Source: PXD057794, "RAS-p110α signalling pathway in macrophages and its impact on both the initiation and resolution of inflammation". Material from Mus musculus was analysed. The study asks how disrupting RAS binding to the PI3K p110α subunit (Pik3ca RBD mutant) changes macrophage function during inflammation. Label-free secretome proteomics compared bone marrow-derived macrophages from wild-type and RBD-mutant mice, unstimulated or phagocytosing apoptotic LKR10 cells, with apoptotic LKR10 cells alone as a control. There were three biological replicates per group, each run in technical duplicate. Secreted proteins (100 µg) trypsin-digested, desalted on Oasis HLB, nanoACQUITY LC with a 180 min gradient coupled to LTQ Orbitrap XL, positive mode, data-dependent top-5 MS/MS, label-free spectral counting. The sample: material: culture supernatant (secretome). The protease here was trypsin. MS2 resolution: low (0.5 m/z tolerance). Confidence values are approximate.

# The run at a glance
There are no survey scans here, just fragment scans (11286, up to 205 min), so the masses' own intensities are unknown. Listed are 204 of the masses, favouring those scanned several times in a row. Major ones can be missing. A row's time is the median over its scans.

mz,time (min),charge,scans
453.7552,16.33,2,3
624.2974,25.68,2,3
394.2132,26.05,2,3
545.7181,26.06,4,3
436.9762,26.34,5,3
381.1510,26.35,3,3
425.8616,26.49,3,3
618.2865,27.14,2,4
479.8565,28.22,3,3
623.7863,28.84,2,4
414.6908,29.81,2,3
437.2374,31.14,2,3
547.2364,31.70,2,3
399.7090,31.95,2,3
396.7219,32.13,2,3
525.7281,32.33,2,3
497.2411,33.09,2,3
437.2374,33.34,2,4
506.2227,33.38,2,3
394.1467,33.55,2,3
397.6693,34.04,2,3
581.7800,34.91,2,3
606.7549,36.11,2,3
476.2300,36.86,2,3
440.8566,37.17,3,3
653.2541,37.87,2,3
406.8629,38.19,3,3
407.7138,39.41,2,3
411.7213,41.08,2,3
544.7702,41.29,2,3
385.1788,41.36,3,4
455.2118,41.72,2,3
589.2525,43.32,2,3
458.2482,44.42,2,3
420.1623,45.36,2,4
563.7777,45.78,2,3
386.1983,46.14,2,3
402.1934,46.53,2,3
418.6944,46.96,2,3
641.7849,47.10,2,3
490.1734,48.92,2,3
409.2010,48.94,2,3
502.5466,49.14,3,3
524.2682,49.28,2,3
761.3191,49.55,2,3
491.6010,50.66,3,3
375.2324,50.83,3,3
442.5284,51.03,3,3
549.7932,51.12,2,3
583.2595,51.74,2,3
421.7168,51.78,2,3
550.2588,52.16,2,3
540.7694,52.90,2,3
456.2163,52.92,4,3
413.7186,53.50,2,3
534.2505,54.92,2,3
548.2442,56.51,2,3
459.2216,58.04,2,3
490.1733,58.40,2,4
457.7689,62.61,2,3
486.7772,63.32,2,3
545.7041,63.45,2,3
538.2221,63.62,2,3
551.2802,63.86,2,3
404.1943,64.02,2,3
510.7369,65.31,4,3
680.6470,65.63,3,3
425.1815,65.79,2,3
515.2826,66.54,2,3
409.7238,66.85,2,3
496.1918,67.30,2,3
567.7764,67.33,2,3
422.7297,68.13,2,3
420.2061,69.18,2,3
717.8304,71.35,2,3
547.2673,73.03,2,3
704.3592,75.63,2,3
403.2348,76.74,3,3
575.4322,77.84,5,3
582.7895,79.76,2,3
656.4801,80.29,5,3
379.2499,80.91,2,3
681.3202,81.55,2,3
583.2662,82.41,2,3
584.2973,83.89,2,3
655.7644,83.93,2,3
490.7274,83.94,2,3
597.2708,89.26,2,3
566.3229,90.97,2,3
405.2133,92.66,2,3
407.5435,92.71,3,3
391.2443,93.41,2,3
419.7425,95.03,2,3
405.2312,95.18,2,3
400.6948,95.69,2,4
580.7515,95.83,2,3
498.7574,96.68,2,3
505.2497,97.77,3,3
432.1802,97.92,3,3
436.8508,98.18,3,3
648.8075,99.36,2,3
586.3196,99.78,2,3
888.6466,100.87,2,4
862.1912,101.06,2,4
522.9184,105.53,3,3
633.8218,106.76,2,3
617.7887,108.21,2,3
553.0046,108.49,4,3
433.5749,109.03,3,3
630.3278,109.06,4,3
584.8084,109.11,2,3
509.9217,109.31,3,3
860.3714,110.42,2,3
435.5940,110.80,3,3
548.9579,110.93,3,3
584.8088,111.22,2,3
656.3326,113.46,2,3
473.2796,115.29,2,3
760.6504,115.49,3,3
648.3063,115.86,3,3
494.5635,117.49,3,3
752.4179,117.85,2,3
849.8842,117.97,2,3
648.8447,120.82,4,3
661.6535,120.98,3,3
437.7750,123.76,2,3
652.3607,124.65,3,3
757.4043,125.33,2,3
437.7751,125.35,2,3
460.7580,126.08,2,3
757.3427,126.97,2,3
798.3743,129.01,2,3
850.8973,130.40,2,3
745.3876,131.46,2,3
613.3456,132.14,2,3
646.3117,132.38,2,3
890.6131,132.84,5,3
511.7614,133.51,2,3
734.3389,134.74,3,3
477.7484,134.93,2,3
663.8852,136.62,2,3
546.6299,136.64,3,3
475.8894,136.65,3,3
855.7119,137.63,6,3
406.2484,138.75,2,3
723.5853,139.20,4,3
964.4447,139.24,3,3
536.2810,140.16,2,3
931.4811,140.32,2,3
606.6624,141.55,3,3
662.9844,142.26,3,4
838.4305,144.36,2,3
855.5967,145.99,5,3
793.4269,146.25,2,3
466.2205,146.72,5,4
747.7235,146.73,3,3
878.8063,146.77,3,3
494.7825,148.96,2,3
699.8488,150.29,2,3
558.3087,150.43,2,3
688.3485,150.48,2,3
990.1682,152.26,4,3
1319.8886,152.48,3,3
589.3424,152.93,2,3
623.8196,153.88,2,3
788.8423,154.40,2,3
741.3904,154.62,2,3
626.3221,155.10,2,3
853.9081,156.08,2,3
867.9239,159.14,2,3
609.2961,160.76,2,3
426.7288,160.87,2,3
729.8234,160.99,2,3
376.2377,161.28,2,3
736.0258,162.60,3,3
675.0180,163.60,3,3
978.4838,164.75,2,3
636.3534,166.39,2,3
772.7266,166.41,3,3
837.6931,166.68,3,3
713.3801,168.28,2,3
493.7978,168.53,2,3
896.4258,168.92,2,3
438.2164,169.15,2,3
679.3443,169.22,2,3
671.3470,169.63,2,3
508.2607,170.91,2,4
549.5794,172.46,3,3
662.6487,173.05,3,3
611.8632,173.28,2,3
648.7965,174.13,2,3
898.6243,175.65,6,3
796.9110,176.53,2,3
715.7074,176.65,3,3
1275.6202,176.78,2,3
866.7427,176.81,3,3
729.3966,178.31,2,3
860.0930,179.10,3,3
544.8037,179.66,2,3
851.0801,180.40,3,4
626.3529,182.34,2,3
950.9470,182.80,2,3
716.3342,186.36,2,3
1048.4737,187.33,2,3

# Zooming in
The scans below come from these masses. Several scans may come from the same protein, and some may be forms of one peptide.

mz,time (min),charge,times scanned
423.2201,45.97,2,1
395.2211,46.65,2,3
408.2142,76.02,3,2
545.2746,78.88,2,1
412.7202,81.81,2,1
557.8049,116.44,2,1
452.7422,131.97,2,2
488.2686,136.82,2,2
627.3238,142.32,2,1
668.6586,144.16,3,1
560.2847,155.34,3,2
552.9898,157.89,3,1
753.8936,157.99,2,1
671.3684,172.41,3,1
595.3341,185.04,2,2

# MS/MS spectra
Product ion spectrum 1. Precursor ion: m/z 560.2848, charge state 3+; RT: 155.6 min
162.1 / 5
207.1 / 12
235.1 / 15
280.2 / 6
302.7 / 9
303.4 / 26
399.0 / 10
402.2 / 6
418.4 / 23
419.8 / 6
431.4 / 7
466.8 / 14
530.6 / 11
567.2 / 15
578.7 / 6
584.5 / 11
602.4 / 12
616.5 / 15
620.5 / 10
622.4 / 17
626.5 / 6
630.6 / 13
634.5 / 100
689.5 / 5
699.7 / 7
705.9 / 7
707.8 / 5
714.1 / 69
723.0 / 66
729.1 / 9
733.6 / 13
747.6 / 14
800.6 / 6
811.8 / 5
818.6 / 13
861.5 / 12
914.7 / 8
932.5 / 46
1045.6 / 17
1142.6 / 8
Match: SFGGATVLQALSEDQR (confidence 99%)
From: Platelet-activating factor acetylhydrolase (Pla2g7, Q60963)
Annotation:
634.5,y5
714.1,y14-H2O^2
723.0,y14^2
932.5,b10
303.4,y2
418.4,y3
1045.6,b11
616.5,y5-H2O
567.2,b12^2
235.1,b2
747.6,y6
466.8,b10^2
630.6,y11^2
818.6,y7
733.6,b8
207.1,a2
861.5,b9
602.4,b7-H2O
530.6,y9^2
620.5,b7
914.7,b10-H2O
431.4,b9^2
402.2,b5-H2O
800.6,y7-H2O

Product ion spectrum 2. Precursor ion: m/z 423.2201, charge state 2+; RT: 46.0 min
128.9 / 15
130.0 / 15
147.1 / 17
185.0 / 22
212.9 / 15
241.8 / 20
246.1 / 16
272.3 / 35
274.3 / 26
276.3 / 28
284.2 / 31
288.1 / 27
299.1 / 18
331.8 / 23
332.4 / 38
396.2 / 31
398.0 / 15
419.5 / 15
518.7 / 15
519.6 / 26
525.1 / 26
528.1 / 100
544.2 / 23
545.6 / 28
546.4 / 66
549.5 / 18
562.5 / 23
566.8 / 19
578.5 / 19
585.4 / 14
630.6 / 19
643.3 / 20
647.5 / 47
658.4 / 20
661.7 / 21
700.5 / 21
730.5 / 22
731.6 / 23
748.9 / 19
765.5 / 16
Match: PSVMFHK (confidence 90%)
From: Platelet-activating factor acetylhydrolase (Pla2g7, Q60963)
Annotation:
284.2,y2 or b3
562.5,y4 or b5
661.7,y5
147.1,y1

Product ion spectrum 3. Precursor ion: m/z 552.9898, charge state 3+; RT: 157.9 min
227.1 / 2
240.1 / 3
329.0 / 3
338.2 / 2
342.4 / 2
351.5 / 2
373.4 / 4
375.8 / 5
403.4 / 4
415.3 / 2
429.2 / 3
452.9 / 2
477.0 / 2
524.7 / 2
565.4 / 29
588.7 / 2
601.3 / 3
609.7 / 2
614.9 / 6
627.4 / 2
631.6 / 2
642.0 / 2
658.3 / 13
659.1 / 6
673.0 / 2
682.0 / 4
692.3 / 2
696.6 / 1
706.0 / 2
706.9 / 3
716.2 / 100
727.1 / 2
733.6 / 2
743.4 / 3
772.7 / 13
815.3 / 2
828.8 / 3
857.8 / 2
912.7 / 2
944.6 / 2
Match: ILDSVVSSLLEKPTR (confidence 99%)
From: Lysosomal alpha-mannosidase (Man2b1, O09159)
Annotation:
716.2,y13^2
565.4,y10^2
772.7,y14^2
658.3,y12^2
614.9,y11^2
429.2,b4
706.9,y13-H2O^2
743.4,y6
227.1,b2

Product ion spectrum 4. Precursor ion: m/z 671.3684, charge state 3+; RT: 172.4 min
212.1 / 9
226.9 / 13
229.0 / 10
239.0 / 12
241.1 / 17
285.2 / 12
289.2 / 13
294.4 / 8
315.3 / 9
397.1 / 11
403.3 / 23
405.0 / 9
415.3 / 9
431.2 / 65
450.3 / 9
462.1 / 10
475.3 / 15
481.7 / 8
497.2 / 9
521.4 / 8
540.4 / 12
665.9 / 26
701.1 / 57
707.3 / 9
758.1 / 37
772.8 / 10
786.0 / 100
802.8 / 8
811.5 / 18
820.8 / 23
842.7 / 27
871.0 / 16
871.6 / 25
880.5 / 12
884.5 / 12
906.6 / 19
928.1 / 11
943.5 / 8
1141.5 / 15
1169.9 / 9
Match: SAIGIGLASNGFIVATVEHR (confidence 90%)
From: Platelet-activating factor acetylhydrolase (Pla2g7, Q60963)
Annotation:
786.0,y15^2
701.1,y13^2
842.7,y16^2
906.6,y8-H2O
811.5,y7
871.0,y17^2
884.5,b10
540.4,y4
294.4,y2-H2O

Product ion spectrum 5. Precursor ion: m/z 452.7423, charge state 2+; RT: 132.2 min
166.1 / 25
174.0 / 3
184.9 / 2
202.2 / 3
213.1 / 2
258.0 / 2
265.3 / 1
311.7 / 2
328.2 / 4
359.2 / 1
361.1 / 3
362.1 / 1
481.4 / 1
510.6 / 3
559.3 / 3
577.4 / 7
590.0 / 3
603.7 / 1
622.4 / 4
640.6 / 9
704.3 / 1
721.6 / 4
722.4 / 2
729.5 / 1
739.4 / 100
Match: VLDPNTVF (confidence 98%)
From: Alpha-1-antiproteinase (SERPINA1, P34955, Bos taurus), a common contaminant
Annotation:
739.4,b7
166.1,y1
577.4,y5
622.4,b6-H2O
328.2,b3
559.3,y5-H2O

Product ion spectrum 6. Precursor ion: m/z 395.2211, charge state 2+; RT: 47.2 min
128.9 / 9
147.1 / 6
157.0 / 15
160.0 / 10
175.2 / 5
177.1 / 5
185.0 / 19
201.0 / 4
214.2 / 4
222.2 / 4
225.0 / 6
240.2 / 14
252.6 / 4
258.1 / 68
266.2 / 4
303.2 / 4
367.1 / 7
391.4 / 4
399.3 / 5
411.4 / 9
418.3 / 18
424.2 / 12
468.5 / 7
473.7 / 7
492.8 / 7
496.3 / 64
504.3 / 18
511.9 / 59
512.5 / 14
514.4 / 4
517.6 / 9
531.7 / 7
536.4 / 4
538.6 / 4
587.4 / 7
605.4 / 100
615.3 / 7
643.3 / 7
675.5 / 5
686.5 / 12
Match: ALTIDEK (confidence 95%)
From: Alpha-1-antiproteinase (SERPINA1, P34955, Bos taurus), a common contaminant
Annotation:
605.4,y5
258.1,a3
496.3,b5-H2O
185.0,b2
504.3,y4
157.0,a2
128.9,y1-H2O
643.3,b6
615.3,a6
587.4,y5-H2O
147.1,y1
399.3,b4
514.4,b5
303.2,y5^2

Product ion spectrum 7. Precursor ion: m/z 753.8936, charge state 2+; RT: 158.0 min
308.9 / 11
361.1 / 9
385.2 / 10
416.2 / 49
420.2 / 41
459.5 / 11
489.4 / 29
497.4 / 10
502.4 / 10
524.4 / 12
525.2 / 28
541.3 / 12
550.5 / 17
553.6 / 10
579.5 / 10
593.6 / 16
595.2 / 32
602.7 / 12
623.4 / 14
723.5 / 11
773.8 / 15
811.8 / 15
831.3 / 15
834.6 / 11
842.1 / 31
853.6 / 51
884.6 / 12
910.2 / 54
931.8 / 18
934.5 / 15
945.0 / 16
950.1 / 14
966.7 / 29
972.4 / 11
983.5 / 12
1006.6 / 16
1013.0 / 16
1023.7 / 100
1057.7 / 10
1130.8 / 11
Match: VLGDVGITEVFSDR (confidence 99%)
From: Alpha-1-antiproteinase (SERPINA1, P34955, Bos taurus), a common contaminant
Annotation:
1023.7,y9
853.6,y7
966.7,y8
1006.6,y9-NH3
623.4,y5
524.4,y4
541.3,b6
983.5,b10
884.6,b9
1130.8,b11
385.2,b4

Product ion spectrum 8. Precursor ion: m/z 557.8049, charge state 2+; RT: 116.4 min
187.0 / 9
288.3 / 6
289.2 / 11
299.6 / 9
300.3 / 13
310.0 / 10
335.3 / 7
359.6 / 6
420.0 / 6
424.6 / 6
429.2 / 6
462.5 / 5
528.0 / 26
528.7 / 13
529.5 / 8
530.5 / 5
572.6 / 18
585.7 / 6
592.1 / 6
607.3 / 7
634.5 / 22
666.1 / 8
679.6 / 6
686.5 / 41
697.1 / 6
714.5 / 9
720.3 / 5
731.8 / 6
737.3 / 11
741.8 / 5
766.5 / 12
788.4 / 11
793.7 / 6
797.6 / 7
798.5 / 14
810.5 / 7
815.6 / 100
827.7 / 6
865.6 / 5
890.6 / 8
Match: LWENGNLLR (confidence 99%)
From: Complement C3 (C3, P01027)
Annotation:
815.6,y7
686.5,y6
572.6,y5
798.5,y7-NH3
300.3,b2
714.5,b6
797.6,y7-H2O
810.5,b7-NH3
827.7,b7
288.3,y2

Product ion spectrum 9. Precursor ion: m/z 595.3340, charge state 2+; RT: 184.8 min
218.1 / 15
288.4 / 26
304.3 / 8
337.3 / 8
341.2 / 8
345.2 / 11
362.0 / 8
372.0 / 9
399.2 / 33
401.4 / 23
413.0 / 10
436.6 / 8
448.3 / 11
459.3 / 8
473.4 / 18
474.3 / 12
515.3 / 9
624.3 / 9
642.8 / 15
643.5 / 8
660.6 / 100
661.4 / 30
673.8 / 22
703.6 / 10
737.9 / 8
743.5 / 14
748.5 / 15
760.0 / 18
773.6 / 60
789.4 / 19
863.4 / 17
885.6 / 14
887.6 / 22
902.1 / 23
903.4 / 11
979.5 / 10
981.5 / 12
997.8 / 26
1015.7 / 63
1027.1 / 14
Match: SVTLKPM[+15.9949]EIR (confidence 80%); alternatively something unlisted (confidence 20%)
From: Lysosomal alpha-mannosidase (Man2b1, O09159), if the peptide is right
Annotation:
1015.7,b9
773.6,b7
399.2,y3-H2O
997.8,b9-H2O
288.4,y2 or b3
401.4,b4
789.4,y6
885.6,b8-NH3 or y7-NH3
643.5,y5-H2O

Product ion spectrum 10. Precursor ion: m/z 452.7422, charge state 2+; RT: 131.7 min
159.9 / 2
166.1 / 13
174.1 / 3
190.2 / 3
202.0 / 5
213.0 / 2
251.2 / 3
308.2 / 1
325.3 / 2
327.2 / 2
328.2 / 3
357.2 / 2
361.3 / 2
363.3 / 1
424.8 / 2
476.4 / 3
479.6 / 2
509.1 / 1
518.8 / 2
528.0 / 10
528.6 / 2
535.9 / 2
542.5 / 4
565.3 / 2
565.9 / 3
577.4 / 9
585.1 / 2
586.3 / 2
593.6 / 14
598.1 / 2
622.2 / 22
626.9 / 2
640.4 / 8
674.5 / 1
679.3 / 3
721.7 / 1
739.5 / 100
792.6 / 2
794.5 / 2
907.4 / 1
The same precursor as scan 5. The peaks in common include that scan's b3, b7, y1 and y5.
Match: VLDPNTVF (confidence 98%)
From: Alpha-1-antiproteinase (SERPINA1, P34955, Bos taurus), a common contaminant
Annotation:
739.5,b7
622.2,b6-H2O
166.1,y1
577.4,y5
640.4,b6
328.2,b3
213.0,b2

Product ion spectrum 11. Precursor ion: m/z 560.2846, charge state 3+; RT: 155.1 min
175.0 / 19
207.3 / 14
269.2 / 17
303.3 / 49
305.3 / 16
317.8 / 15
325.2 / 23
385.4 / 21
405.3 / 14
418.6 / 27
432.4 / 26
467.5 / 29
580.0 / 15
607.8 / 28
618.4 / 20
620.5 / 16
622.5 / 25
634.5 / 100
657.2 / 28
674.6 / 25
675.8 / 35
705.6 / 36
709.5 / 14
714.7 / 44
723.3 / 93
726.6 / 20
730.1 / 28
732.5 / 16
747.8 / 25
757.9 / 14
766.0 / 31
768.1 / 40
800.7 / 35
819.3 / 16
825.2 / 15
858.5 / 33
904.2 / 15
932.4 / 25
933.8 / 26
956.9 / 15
Same precursor as scan 1. Recurring here: scan 1's b7, y2, y3, y5, y6 and y14^2.
Match: SFGGATVLQALSEDQR (confidence 98%)
From: Platelet-activating factor acetylhydrolase (Pla2g7, Q60963)
Annotation:
634.5,y5
723.3,y14^2
303.3,y2
657.2,y12-H2O^2
418.6,y3
747.8,y6
620.5,b7
580.0,y10^2
207.3,a2

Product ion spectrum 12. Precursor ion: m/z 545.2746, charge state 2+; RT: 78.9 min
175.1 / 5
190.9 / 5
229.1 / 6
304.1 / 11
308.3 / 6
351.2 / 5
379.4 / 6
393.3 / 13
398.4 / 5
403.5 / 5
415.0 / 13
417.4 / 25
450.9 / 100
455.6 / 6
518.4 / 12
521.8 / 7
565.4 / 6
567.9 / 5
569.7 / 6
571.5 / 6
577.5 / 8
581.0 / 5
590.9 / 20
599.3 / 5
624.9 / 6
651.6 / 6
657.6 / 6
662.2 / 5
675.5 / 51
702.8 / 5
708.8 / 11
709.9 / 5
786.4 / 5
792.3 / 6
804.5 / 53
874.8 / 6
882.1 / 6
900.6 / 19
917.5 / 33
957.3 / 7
Match: TALEEEIER (confidence 99%)
From: Heme oxygenase 1 (Hmox1, P14901)
Annotation:
804.5,y6
675.5,y5
917.5,y7
417.4,y3
900.6,y7-NH3
415.0,b4
304.1,y2
175.1,y1

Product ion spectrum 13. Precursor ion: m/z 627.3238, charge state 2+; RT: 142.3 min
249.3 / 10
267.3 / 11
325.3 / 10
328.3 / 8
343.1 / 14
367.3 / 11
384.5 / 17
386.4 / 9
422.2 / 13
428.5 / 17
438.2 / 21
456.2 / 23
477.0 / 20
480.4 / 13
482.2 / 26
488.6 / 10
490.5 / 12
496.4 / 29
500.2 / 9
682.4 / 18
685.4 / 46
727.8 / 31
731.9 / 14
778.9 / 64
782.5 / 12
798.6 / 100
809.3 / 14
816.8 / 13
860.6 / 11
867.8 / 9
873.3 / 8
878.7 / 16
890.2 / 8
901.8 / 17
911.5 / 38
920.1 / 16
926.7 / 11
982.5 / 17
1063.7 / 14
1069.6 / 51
Match: ALSAILDIEHGD (confidence 99%)
From: Platelet-activating factor acetylhydrolase (Pla2g7, Q60963)
Annotation:
798.6,y7
1069.6,y10
685.4,y6
911.5,y8
456.2,b5 or y8^2
982.5,y9
343.1,b4
1063.7,b10
926.7,b9
325.3,b4-H2O
328.3,y3

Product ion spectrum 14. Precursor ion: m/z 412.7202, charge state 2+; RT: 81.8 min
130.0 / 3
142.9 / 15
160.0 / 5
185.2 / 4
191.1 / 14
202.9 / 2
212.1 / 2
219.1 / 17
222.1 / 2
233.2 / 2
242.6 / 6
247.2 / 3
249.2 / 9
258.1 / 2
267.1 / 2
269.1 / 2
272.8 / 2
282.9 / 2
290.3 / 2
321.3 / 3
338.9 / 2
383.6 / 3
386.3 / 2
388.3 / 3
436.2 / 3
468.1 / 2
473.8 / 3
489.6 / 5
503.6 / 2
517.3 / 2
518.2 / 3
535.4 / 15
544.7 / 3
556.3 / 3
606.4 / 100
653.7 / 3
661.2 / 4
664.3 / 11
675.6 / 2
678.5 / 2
Match: SMAFLQK (confidence 95%)
From: Platelet-activating factor acetylhydrolase (Pla2g7, Q60963)
Annotation:
606.4,y5
219.1,b2
535.4,y4
191.1,a2
661.2,b6-NH3
388.3,y3
678.5,b6

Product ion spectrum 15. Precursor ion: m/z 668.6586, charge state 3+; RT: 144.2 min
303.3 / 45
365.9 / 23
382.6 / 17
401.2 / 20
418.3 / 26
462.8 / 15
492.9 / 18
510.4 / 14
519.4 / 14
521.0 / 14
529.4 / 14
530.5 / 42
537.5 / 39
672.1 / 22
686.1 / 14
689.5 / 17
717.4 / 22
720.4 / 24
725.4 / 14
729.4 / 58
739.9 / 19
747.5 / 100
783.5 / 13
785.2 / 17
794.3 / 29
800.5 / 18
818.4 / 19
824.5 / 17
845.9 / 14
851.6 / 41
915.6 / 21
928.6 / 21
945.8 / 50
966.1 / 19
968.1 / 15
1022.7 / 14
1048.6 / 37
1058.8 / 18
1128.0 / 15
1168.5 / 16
Against scan 1, this peptide measures about 325.12 Da heavier. Recurring here: that scan's y2, y3, y6, y7 and y9^2. Shifted by that mass, divided by the ion's charge: that scan's b7 to 945.8 (b10 here), b8 to 1058.8 (b11 here), b12^2 to 729.4 (b15^2 here).
Match: MGHSFGGATVLQALSEDQR (confidence 99%)
From: Platelet-activating factor acetylhydrolase (Pla2g7, Q60963)
Annotation:
747.5,y6
729.4,b15^2
945.8,b10
303.3,y2
530.5,y9^2
851.6,b17^2
794.3,b16^2
418.3,y3
720.4,b15-H2O^2
717.4,a8
915.6,b18^2
401.2,y3-NH3
818.4,y7
1058.8,b11
800.5,y7-H2O
785.2,b16-H2O^2
521.0,b11-H2O^2
529.4,y4-H2O

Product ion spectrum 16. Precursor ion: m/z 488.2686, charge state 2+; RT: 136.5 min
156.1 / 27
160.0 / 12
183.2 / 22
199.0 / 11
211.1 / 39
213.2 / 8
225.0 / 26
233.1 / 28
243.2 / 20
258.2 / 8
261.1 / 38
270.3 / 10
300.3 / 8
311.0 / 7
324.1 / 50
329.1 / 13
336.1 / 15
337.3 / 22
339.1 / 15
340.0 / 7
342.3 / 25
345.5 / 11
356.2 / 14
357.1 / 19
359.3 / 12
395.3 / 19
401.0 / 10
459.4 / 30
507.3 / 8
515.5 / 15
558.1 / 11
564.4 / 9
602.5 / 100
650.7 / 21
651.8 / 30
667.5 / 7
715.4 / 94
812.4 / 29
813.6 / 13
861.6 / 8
Match: YPLIVFSH (confidence 95%)
From: Platelet-activating factor acetylhydrolase (Pla2g7, Q60963)
Annotation:
602.5,y5
715.4,y6
261.1,b2
812.4,y7
233.1,a2
156.1,y1
225.0,y2-H2O
243.2,y2 or b2-H2O
356.2,b3-H2O
813.6,y7 iso1

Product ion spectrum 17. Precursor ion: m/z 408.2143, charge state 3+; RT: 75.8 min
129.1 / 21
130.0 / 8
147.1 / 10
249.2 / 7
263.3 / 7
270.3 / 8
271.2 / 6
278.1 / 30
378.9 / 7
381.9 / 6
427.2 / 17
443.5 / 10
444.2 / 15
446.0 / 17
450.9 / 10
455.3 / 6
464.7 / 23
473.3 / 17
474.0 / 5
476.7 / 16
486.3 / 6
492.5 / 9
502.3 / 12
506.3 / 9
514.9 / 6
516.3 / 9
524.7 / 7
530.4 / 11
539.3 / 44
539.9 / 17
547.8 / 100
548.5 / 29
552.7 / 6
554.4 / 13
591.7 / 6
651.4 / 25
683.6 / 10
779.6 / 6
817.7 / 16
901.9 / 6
Match: KWEKPFEMK (confidence 99%)
From: Alpha-1-antiproteinase (SERPINA1, P34955, Bos taurus), a common contaminant
Annotation:
547.8,y8^2
539.3,b8^2
278.1,y2
651.4,y5
129.1,y1-H2O
473.3,b7^2
446.0,y7-H2O^2
427.2,b3-NH3
444.2,b3
554.4,y4 or b4-H2O
147.1,y1
779.6,y6

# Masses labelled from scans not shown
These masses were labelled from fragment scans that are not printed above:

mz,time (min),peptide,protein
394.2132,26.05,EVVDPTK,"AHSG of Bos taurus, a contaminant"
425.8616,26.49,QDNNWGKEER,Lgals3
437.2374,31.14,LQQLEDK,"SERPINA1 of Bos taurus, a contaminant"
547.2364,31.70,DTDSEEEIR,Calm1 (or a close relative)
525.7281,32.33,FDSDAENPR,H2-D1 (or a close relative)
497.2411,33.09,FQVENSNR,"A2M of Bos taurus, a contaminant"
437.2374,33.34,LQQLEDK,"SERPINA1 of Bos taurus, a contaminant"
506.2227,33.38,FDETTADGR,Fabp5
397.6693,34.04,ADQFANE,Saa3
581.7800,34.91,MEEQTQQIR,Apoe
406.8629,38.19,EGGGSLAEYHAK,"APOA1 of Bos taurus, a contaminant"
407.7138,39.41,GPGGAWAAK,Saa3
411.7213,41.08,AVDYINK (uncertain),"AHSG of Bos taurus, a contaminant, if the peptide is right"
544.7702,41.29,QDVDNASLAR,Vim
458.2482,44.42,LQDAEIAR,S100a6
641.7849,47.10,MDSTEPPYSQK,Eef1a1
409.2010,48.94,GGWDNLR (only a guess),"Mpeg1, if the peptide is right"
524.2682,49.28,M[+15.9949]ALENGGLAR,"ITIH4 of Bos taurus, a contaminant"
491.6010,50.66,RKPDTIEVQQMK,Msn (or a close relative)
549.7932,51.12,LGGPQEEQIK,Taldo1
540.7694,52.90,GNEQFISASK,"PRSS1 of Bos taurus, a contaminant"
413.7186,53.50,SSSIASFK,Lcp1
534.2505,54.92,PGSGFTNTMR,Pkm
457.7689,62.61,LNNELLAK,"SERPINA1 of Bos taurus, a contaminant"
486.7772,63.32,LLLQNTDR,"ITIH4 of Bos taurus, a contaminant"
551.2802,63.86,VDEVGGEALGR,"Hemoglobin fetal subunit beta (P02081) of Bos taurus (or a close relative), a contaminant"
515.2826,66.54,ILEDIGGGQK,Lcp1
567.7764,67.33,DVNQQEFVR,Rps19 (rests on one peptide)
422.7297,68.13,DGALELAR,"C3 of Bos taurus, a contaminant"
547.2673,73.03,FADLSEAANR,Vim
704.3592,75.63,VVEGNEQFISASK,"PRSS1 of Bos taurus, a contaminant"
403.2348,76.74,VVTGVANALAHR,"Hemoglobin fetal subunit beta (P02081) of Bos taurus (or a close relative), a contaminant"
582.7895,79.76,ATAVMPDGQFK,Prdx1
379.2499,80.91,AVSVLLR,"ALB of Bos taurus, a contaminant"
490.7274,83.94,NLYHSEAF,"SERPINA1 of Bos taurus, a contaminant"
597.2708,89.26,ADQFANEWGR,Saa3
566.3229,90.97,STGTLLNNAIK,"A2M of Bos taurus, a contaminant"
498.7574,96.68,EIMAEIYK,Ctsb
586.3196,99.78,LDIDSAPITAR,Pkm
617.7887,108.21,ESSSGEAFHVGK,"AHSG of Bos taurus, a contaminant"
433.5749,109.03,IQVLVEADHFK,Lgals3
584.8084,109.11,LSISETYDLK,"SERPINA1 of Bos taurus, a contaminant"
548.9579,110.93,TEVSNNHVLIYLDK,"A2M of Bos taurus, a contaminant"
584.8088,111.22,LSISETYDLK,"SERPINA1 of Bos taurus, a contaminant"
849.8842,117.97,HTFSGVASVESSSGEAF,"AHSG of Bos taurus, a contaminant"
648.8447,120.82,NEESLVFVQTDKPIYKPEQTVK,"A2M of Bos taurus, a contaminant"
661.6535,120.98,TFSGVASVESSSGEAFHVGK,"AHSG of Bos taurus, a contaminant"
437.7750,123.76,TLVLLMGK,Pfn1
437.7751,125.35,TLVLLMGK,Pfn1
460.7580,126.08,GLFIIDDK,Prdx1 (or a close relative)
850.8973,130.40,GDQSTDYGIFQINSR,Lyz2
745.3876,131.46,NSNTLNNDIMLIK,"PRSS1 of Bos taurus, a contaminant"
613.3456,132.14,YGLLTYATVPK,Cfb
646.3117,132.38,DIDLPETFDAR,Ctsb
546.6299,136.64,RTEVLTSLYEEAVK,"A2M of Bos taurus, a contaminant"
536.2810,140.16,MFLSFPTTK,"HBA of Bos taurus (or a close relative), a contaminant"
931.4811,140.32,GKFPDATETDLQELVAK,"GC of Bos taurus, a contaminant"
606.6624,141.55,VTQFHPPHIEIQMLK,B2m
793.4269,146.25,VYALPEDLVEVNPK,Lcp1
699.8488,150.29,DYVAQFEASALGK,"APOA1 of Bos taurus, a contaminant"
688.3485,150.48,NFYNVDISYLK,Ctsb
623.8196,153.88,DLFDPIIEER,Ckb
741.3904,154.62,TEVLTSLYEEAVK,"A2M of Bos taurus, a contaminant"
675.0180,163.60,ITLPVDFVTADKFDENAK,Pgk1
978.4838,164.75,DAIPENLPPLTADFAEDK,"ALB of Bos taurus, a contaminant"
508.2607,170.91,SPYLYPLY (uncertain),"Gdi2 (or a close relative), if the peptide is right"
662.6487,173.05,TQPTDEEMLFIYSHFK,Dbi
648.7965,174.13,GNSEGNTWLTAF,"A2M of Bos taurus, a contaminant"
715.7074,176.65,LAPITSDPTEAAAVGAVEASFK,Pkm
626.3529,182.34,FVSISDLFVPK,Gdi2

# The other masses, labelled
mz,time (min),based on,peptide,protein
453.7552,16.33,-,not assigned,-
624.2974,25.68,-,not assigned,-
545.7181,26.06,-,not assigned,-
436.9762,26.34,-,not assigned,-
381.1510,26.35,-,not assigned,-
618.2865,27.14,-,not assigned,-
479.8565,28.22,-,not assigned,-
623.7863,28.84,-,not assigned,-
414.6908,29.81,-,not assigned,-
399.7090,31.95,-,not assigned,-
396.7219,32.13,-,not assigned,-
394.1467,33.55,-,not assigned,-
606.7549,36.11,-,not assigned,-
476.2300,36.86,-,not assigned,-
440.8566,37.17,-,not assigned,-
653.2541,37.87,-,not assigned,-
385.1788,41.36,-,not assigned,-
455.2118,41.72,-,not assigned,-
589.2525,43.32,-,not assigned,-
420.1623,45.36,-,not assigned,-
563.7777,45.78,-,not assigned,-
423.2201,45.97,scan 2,PSVMFHK,Pla2g7
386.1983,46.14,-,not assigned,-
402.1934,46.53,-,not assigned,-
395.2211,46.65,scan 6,ALTIDEK,"SERPINA1 of Bos taurus, a contaminant"
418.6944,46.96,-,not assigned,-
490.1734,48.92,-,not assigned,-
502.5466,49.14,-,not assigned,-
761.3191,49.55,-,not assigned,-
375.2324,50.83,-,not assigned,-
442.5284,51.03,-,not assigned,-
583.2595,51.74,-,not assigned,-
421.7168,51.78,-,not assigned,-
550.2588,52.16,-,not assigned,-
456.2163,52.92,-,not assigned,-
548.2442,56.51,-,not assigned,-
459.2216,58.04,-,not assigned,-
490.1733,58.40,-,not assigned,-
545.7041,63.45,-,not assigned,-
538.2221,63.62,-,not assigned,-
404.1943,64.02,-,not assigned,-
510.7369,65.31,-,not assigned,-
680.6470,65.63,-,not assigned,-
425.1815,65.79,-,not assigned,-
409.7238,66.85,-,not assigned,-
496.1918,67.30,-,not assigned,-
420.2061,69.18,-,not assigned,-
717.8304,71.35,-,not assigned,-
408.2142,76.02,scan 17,KWEKPFEMK,"SERPINA1 of Bos taurus, a contaminant"
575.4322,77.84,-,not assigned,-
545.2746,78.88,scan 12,TALEEEIER,Hmox1
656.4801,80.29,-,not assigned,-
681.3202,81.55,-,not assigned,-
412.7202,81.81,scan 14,SMAFLQK,Pla2g7
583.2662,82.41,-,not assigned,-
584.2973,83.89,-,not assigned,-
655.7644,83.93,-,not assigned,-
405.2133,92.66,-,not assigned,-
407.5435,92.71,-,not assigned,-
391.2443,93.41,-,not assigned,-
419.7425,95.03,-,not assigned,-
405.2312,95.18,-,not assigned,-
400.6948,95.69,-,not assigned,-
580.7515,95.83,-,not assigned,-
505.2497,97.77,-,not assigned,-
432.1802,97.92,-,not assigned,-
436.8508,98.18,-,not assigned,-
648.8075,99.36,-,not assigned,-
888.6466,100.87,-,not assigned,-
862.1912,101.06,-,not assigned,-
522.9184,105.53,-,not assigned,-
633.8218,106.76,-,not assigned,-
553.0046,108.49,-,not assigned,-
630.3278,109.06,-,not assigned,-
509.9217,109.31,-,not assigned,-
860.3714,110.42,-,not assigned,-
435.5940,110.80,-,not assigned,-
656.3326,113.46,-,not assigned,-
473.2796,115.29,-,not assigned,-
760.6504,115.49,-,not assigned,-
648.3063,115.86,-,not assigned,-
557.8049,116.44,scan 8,LWENGNLLR,C3
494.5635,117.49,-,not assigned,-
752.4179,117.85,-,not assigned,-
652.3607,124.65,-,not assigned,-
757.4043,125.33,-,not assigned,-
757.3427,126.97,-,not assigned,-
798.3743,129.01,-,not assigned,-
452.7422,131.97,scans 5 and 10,VLDPNTVF,"SERPINA1 of Bos taurus, a contaminant"
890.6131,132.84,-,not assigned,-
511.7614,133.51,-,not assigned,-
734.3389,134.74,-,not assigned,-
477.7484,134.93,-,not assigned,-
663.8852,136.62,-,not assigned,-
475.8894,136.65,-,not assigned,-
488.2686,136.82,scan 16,YPLIVFSH,Pla2g7
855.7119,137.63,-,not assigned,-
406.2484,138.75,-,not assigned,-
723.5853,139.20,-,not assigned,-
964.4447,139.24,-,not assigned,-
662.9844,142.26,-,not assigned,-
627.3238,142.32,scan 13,ALSAILDIEHGD,Pla2g7
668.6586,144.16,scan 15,MGHSFGGATVLQALSEDQR,Pla2g7
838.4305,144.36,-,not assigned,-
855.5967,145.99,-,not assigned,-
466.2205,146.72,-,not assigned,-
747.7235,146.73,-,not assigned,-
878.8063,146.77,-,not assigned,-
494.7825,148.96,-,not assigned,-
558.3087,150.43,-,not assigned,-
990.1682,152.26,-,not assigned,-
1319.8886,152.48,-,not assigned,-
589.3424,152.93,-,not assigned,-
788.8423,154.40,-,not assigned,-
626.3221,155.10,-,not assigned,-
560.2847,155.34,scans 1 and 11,SFGGATVLQALSEDQR,Pla2g7
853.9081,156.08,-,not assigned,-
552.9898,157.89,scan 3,ILDSVVSSLLEKPTR,Man2b1
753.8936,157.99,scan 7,VLGDVGITEVFSDR,"SERPINA1 of Bos taurus, a contaminant"
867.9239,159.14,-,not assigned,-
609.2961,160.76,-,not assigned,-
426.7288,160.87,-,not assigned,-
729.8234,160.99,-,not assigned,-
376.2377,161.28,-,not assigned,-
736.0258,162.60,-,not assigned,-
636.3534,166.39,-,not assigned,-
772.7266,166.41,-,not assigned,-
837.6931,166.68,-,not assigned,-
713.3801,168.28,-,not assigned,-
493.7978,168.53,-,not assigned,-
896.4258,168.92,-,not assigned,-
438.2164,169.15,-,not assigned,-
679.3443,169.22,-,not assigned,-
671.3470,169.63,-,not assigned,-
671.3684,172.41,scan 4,SAIGIGLASNGFIVATVEHR,Pla2g7
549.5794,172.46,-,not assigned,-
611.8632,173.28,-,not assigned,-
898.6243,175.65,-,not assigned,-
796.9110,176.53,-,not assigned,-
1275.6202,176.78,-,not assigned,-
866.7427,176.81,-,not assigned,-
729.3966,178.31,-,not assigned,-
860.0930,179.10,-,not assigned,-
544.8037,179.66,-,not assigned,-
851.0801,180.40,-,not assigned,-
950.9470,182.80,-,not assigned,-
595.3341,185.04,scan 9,SVTLKPM[+15.9949]EIR (uncertain),"Man2b1, if the peptide is right"
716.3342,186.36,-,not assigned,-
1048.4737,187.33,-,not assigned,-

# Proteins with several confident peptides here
- Scans 1, 2, 4, 11, 13, 14, 15 and 16: 7 peptides of Platelet-activating factor acetylhydrolase (Pla2g7, Q60963). These scans cover residues 34-40, 143-150, 160-179, 231-242, 269-287 and 387-393 of its 440 residues.
- Scans 5, 6, 7, 10 and 17: 4 peptides of Alpha-1-antiproteinase (SERPINA1, P34955, Bos taurus), a common contaminant. These scans cover residues 197-204, 215-223, 324-337 and 359-365 of its 416 residues.